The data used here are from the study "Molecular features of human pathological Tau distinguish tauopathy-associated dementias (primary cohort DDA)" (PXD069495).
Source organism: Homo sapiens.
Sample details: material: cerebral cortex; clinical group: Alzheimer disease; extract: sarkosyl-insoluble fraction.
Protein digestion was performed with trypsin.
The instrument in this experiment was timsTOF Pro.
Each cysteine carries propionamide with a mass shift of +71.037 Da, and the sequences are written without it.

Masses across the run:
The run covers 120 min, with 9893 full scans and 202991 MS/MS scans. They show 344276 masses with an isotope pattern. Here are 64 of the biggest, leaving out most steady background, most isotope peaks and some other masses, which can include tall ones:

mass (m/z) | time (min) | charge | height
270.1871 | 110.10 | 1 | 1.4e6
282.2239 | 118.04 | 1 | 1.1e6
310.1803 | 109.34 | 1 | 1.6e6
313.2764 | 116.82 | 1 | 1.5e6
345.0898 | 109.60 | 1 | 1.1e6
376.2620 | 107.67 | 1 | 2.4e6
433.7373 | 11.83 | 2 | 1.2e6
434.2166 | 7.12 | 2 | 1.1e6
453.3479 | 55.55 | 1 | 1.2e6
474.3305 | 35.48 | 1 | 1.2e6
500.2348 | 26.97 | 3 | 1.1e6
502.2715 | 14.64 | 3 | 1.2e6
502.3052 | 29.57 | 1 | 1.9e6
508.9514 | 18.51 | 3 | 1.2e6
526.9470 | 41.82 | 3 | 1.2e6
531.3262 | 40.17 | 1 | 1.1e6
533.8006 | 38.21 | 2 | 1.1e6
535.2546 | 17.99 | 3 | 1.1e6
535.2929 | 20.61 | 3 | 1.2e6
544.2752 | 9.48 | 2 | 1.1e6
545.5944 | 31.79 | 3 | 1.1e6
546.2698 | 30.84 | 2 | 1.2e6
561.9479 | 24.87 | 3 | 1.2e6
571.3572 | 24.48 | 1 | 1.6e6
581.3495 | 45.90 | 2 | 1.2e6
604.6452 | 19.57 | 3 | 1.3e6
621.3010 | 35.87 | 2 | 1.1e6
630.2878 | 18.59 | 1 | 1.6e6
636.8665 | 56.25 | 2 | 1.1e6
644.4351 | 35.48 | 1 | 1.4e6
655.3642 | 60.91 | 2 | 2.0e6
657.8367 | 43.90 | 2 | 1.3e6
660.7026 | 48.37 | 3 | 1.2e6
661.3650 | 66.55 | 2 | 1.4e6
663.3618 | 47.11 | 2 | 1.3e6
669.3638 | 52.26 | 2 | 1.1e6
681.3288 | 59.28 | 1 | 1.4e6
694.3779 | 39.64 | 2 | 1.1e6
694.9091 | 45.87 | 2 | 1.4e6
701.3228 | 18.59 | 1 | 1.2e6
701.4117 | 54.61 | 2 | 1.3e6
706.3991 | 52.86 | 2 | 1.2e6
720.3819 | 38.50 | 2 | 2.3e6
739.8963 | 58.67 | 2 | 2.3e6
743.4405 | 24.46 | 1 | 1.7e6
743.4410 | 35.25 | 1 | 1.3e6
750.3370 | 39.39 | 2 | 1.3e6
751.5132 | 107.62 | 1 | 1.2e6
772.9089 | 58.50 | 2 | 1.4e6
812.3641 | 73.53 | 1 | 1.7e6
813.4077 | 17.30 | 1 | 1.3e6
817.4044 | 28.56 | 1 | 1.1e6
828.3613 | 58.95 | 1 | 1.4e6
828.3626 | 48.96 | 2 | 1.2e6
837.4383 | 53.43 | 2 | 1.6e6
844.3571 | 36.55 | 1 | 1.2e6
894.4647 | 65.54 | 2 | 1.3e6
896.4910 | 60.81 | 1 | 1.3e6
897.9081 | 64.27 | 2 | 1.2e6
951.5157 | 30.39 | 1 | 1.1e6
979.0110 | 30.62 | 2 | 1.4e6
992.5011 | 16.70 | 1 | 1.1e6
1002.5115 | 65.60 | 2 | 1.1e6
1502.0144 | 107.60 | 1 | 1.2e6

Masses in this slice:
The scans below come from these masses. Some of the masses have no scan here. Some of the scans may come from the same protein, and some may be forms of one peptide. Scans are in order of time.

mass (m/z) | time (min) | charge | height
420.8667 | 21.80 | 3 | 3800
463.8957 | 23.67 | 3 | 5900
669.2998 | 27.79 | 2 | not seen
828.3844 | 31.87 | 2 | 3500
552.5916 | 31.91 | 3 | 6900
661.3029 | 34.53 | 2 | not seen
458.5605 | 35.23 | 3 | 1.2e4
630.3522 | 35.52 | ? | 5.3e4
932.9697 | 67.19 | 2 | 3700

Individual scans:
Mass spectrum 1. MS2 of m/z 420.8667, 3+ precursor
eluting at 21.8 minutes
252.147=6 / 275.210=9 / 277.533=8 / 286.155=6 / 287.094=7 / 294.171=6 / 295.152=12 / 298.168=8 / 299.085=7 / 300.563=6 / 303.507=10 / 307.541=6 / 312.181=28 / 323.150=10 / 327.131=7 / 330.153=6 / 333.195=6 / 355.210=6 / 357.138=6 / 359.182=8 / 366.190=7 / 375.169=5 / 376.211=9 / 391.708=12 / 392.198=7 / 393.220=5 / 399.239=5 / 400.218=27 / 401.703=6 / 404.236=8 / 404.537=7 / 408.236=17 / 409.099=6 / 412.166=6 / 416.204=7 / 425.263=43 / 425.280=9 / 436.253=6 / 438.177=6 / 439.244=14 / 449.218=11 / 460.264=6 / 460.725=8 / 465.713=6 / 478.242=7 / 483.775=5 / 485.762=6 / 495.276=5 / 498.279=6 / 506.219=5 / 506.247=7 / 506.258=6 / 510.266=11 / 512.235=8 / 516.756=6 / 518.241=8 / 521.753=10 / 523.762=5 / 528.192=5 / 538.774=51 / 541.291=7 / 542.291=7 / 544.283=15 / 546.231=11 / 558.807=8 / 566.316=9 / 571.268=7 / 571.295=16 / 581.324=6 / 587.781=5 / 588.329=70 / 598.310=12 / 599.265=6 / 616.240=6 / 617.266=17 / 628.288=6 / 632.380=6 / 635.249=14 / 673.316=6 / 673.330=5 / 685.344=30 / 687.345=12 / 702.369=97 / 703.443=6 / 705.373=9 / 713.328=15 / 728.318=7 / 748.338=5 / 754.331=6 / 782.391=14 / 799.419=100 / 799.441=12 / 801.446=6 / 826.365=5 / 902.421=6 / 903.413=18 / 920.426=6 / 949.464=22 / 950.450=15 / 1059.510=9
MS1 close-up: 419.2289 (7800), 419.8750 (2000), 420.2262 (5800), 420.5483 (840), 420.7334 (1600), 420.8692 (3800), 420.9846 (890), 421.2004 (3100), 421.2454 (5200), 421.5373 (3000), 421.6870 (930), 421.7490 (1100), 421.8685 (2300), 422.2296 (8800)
Peak assignments: 286.155: y(4)-NH3++ | 294.171: y(2)-H2O | 295.152: y(2)-NH3 | 312.181: y(2) | 327.131: int. DPN | 375.169: int. PNY | 391.708: y(6)-NH3++ | 400.218: y(6)++ | 408.236: y(3)-NH3 | 425.263: y(3) | 449.218: y(7)-NH3++ | 571.295: y(4)-NH3 | 588.329: y(4) | 685.344: y(5)-NH3 | 702.369: y(5) | 782.391: y(6)-NH3 | 799.419: y(6)
Peptide: AMSGDPNYLHR [firm]
Source protein: Serine/threonine-protein phosphatase 2A 65 kDa regulatory subunit A alpha isoform (PPP2R1A, P30153)

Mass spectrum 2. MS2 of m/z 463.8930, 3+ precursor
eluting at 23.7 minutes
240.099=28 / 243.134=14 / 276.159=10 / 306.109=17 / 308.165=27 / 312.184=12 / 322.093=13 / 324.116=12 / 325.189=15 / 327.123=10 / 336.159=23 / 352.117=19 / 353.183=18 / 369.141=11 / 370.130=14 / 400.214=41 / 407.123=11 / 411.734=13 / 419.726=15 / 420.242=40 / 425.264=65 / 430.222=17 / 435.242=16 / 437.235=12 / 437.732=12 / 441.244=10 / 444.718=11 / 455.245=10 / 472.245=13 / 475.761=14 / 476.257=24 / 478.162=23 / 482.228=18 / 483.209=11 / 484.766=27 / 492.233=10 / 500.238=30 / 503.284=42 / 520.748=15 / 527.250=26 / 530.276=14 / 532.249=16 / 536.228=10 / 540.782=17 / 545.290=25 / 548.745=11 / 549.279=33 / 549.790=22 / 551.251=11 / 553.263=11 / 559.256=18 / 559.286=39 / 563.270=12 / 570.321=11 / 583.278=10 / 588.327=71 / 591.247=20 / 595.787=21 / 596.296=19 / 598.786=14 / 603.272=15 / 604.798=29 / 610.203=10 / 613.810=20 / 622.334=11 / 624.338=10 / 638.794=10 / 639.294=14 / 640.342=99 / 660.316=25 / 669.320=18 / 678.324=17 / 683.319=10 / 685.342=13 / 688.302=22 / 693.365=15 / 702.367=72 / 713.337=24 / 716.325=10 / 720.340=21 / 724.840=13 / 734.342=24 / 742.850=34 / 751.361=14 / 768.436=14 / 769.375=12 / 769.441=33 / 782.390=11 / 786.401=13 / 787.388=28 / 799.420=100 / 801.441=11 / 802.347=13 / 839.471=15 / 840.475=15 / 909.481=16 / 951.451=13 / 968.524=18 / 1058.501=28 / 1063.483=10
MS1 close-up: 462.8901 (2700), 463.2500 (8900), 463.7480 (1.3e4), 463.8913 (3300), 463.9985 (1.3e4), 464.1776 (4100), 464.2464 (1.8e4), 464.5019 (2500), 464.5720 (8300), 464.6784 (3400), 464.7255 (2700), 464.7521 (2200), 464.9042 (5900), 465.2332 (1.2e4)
Compared with scan 1, this peptide measures about 129.08 Da heavier. Recurring here: scan 1's y(3), y(4), y(5), y(6) and y(6)++.
Peak assignments: 400.214: y(6)++ | 407.123: int. M[Oxidation]SGD | 425.264: y(3) | 520.748: y(9)-H2O++ | 527.250: b(6)-CH4SO | 570.321: y(4)-H2O | 588.327: y(4) | 591.247: b(6) | 603.272: y(10)++ | 638.794: y(11)++ | 639.294: y(11)++ iso1 | 685.342: y(5)-NH3 | 688.302: b(7) | 702.367: y(5) | 782.390: y(6)-NH3 | 799.420: y(6) | 802.347: b(8) | 1058.501: y(9)
Peptide: LAM[Oxidation]SGDPNYLHR [firm]
Source protein: Serine/threonine-protein phosphatase 2A 65 kDa regulatory subunit A alpha isoform (PPP2R1A, P30153)

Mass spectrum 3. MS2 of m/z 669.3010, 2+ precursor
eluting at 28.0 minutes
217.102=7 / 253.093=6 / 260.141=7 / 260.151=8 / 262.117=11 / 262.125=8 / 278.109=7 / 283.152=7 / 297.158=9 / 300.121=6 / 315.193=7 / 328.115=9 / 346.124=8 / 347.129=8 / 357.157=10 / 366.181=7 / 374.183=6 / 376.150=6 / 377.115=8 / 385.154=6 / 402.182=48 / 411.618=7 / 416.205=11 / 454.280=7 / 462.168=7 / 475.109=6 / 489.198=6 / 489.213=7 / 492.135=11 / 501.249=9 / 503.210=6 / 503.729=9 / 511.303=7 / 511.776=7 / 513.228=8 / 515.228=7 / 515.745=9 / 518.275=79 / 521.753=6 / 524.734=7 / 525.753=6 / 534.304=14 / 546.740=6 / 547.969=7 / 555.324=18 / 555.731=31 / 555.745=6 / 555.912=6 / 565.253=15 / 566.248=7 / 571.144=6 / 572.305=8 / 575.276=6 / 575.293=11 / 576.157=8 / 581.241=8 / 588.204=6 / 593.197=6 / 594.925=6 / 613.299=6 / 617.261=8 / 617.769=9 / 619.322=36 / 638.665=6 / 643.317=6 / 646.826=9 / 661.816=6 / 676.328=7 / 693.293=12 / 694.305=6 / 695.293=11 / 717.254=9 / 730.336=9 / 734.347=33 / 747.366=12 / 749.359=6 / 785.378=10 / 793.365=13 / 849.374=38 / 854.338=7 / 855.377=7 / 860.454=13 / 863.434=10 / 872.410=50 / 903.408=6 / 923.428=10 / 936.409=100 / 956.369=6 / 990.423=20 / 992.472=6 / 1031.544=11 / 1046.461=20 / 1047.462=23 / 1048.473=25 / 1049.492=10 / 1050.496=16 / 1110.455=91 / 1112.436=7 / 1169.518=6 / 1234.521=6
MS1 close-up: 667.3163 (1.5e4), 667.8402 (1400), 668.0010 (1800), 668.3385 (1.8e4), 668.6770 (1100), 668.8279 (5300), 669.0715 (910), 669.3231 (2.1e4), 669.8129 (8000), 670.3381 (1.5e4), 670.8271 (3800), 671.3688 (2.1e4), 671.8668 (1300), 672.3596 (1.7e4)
Peak assignments: 374.183: a(3) | 377.115: int. CSD | 385.154: b(3)-NH3 | 402.182: b(3) | 454.280: y(4)-CH4SO | 489.213: b(4) | 492.135: int. CSDD | 501.249: y(4)-NH3 | 518.275: y(4) | 555.324: y(5)-CH4SO | 555.731: y(9)++ | 619.322: y(5) | 734.347: y(6) | 785.378: y(7)-CH4SO | 849.374: y(7) | 872.410: y(8)-CH4SO | 936.409: y(8) | 1046.461: y(9)-CH4SO | 1047.462: y(9)-CH4SO iso1 | 1048.473: y(9)-CH4SO iso2 | 1110.455: y(9)
Peptide: NLCSDDTPM[Oxidation]VR [firm]
Source protein: Serine/threonine-protein phosphatase 2A 65 kDa regulatory subunit A alpha isoform (PPP2R1A, P30153)

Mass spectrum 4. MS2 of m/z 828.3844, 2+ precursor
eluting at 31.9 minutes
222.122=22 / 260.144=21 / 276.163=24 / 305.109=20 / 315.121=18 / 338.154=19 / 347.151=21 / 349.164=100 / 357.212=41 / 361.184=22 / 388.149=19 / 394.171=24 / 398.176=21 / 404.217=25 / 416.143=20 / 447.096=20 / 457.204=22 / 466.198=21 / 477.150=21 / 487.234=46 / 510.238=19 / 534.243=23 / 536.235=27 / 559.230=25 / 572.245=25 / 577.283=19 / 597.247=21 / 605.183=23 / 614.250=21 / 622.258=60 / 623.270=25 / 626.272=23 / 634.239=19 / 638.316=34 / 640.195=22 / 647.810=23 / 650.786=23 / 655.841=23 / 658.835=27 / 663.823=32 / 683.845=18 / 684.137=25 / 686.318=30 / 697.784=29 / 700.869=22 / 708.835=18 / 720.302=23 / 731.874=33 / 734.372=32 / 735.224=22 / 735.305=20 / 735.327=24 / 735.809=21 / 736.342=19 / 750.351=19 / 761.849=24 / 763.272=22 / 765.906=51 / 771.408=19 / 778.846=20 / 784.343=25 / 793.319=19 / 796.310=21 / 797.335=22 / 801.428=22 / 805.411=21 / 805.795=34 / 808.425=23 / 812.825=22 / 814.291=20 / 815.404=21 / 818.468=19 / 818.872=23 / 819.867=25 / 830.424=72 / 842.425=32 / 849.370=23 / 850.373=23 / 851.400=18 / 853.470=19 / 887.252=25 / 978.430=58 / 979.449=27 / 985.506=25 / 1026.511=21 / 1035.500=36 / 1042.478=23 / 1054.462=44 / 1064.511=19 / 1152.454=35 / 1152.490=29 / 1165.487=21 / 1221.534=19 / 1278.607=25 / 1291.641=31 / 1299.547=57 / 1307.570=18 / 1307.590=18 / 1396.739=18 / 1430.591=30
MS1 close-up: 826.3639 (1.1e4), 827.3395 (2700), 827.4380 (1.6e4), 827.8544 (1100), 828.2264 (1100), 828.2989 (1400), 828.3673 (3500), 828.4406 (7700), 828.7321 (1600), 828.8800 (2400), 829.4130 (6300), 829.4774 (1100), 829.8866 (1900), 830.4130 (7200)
Peak assignments: 349.164: y(2) | 357.212: b(3) | 622.258: y(5) | 778.846: y(12)++ | 819.867: precursor-NH3++ | 978.430: y(8) | 1152.490: y(9) | 1299.547: y(10) | 1307.590: b(11)
Peptide: VKEFCENLSADCR [firm]
Source protein: Serine/threonine-protein phosphatase 2A 65 kDa regulatory subunit A alpha isoform (PPP2R1A, P30153)

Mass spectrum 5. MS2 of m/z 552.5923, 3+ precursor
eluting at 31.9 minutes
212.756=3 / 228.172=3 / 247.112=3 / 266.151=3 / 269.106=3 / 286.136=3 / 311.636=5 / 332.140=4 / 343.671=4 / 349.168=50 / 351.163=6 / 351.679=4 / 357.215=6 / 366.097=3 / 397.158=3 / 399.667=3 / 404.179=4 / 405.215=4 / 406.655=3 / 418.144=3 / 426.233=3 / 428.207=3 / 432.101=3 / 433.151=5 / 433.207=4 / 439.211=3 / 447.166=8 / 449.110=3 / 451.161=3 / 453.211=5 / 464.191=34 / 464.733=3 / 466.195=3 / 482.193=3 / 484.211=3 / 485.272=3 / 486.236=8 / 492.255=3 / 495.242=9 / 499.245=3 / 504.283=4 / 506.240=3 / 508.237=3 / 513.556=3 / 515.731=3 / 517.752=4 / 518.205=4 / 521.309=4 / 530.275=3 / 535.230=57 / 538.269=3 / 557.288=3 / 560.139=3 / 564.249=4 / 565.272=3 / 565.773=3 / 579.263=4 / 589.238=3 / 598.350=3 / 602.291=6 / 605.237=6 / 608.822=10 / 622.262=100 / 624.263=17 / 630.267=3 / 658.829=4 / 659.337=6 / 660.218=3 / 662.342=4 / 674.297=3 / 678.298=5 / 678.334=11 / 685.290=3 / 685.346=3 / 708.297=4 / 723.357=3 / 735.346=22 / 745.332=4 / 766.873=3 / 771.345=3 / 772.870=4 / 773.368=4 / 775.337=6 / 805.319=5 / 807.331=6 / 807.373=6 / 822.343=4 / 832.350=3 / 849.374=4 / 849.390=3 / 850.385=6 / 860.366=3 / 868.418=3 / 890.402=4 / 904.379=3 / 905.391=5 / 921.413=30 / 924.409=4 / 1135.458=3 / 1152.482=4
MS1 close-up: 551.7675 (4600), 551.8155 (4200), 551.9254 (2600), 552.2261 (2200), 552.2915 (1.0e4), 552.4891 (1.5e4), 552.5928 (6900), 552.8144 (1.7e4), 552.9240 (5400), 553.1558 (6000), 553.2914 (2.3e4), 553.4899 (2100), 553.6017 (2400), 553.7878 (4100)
The same neutral mass as scan 4, at another charge and at about the same time. Shared peaks include that scan's b(3), y(2), y(5) and y(9).
Peak assignments: 228.172: b(2) | 311.636: y(5)++ | 332.140: y(2)-NH3 | 349.168: y(2) | 357.215: b(3) | 405.215: int. KEF | 418.144: int. CEN | 447.166: y(3)-NH3 | 464.191: y(3) | 504.283: b(4) | 517.752: b(8)++ | 518.205: y(4)-NH3 | 535.230: y(4) | 579.263: int. KEFC | 605.237: y(5)-NH3 | 622.262: y(5) | 678.334: b(5) | 735.346: y(6) | 807.373: b(6) | 849.390: y(7) | 904.379: b(7)-NH3 | 921.413: b(7) | 1135.458: y(9)-NH3 | 1152.482: y(9)
Peptide: VKEFCENLSADCR [firm]
Source protein: Serine/threonine-protein phosphatase 2A 65 kDa regulatory subunit A alpha isoform (PPP2R1A, P30153)

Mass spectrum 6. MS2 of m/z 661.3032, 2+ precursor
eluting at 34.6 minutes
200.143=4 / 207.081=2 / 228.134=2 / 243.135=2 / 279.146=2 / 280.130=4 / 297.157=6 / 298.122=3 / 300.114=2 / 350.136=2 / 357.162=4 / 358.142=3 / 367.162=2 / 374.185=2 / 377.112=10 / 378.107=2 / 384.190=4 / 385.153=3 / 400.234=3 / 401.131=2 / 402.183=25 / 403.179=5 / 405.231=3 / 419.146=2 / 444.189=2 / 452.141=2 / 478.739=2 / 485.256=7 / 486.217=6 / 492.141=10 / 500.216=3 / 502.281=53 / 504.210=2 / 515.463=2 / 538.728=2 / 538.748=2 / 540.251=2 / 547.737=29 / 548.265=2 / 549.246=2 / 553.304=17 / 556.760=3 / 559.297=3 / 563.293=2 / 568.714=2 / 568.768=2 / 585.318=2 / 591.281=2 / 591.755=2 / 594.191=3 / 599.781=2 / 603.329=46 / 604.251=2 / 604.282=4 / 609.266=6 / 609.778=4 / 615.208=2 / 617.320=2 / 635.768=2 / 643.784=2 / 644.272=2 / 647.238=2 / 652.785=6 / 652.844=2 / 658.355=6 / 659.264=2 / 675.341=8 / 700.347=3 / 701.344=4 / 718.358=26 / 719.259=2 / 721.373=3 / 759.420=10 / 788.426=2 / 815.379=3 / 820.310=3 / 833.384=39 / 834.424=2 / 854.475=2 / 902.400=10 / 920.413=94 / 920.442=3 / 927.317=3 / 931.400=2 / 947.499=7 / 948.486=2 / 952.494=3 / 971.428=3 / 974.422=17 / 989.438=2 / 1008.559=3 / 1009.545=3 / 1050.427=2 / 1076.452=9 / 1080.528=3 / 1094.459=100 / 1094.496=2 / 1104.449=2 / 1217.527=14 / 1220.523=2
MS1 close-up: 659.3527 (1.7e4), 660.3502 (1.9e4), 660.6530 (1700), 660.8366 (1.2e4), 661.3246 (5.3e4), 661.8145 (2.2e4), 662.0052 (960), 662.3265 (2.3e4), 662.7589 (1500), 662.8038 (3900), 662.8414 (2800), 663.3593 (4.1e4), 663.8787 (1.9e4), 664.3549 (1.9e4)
Against scan 3, this peptide measures about 16.00 Da lighter. Shared peaks include scan 3's b(3). Shifted by that mass: scan 3's y(4) to 502.281, y(5) to 603.329, y(6) to 718.358, y(7) to 833.384, y(8) to 920.413.
Peak assignments: 228.134: b(2) | 374.185: a(3) | 377.112: int. CSD | 385.153: b(3)-NH3 | 402.183: b(3) | 405.231: y(3) | 485.256: y(4)-NH3 | 492.141: int. CSDD | 502.281: y(4) | 538.728: y(9)-H2O++ | 547.737: y(9)++ | 585.318: y(5)-H2O | 603.329: y(5) | 604.251: b(5) | 604.282: y(10)++ | 652.785: precursor-NH3++ | 700.347: y(6)-H2O | 718.358: y(6) | 719.259: b(6) | 815.379: y(7)-H2O | 820.310: b(7) | 833.384: y(7) | 902.400: y(8)-H2O | 920.413: y(8) | 1076.452: y(9)-H2O | 1094.459: y(9)
Peptide: NLCSDDTPMVR [firm]
Source protein: Serine/threonine-protein phosphatase 2A 65 kDa regulatory subunit A alpha isoform (PPP2R1A, P30153)

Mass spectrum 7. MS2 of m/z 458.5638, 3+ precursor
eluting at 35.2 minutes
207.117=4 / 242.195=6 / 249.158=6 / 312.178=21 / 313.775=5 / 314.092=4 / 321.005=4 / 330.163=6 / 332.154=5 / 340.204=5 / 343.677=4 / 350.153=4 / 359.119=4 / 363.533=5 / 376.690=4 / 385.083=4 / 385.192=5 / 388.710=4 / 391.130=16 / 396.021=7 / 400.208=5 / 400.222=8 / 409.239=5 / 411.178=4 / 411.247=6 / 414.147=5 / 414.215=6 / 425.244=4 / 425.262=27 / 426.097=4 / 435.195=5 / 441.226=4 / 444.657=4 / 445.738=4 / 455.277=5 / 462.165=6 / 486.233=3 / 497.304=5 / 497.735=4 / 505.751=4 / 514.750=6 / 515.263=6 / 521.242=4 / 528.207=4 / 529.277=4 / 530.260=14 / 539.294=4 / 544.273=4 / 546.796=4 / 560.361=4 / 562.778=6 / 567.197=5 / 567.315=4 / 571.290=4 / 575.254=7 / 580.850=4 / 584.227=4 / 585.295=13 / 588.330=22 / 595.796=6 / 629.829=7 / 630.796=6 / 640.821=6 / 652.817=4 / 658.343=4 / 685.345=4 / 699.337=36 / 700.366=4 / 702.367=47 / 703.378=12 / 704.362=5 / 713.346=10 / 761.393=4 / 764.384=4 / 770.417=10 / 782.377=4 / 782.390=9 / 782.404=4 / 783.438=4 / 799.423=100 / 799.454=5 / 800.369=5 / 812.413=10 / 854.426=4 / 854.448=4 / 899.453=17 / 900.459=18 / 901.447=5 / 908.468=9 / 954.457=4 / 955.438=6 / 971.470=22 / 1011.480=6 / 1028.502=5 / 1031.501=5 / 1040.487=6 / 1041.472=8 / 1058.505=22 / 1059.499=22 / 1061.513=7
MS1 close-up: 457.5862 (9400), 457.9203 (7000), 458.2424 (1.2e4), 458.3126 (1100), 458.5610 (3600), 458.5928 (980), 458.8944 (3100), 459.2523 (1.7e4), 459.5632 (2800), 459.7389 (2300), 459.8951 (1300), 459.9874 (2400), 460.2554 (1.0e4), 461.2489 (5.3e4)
Compared with scan 2, this peptide measures about 15.99 Da lighter. The peaks in common include that scan's y(3), y(4), y(5), y(6), y(6)++ and y(9). Moved by the same mass, divided by the ion's charge: that scan's b(6) to 575.254, y(11)++ to 630.796.
Peak assignments: 312.178: y(2) | 385.192: b(4)-H2O | 391.130: int. MSGD | 400.208: y(6)++ | 414.215: int. YLH | 425.262: y(3) | 486.233: y(8)++ | 521.242: y(9)-NH3++ | 571.290: y(4)-NH3 | 575.254: b(6) | 588.330: y(4) | 630.796: y(11)++ | 685.345: y(5)-NH3 | 702.367: y(5) | 782.390: y(6)-NH3 | 799.423: y(6) | 954.457: y(8)-NH3 | 971.470: y(8) | 1040.487: y(9)-H2O | 1041.472: y(9)-NH3 | 1058.505: y(9) | 1059.499: y(9) iso1
Peptide: LAMSGDPNYLHR [firm]
Source protein: Serine/threonine-protein phosphatase 2A 65 kDa regulatory subunit A alpha isoform (PPP2R1A, P30153)

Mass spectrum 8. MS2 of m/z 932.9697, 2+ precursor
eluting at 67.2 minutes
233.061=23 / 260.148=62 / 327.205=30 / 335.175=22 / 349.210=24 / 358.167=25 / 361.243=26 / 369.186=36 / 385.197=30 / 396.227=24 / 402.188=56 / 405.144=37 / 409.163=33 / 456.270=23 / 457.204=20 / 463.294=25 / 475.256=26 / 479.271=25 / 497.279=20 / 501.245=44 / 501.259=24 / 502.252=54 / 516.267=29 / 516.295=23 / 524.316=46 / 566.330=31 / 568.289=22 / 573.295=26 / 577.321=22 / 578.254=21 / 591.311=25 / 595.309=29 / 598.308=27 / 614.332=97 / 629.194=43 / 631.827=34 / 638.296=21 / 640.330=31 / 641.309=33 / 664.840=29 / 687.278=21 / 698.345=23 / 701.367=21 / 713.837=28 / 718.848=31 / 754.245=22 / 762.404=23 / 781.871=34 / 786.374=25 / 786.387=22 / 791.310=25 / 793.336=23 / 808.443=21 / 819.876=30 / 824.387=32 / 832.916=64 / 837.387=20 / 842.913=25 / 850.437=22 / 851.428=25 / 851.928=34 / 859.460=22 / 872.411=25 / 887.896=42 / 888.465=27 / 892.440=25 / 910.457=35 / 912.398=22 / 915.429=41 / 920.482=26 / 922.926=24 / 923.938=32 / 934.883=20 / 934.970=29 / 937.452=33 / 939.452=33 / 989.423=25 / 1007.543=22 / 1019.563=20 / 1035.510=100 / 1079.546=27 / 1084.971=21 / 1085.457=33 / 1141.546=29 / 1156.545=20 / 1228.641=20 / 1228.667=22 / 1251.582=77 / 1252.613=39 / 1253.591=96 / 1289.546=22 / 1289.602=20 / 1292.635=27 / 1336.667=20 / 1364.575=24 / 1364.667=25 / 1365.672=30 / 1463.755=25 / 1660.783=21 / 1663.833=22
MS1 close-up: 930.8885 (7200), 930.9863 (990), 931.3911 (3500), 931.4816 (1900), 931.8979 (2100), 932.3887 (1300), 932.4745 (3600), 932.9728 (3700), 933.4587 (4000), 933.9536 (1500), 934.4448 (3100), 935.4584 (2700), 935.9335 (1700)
Peak assignments: 260.148: a(2) | 349.210: y(3) | 402.188: b(3) | 501.245: b(4) | 577.321: y(5) | 614.332: b(5) | 701.367: b(6) | 762.404: y(7) | 923.938: precursor-H2O++ | 1035.510: y(9) | 1251.582: y(11) | 1364.667: y(12) | 1365.672: y(12) iso1 | 1463.755: y(13)
Peptide: CINVLSEVCGQDITTK [firm]
Source protein: Serine/threonine-protein phosphatase 2A 65 kDa regulatory subunit A alpha isoform (PPP2R1A, P30153)

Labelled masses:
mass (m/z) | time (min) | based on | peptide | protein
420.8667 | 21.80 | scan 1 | AMSGDPNYLHR | PPP2R1A
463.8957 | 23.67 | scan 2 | LAM[Oxidation]SGDPNYLHR | PPP2R1A
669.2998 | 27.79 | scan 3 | NLCSDDTPM[Oxidation]VR | PPP2R1A
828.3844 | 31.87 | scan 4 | VKEFCENLSADCR | PPP2R1A
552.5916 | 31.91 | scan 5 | VKEFCENLSADCR | PPP2R1A
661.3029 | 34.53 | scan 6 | NLCSDDTPMVR | PPP2R1A
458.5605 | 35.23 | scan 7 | LAMSGDPNYLHR | PPP2R1A
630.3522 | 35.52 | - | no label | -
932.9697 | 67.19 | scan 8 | CINVLSEVCGQDITTK | PPP2R1A

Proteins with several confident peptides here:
- Scans 1, 2, 3, 4, 5, 6, 7 and 8: 5 peptides of Serine/threonine-protein phosphatase 2A 65 kDa regulatory subunit A alpha isoform (PPP2R1A, P30153). These scans cover residues 172-182, 306-318, 487-498 and 504-519 of its 589 residues.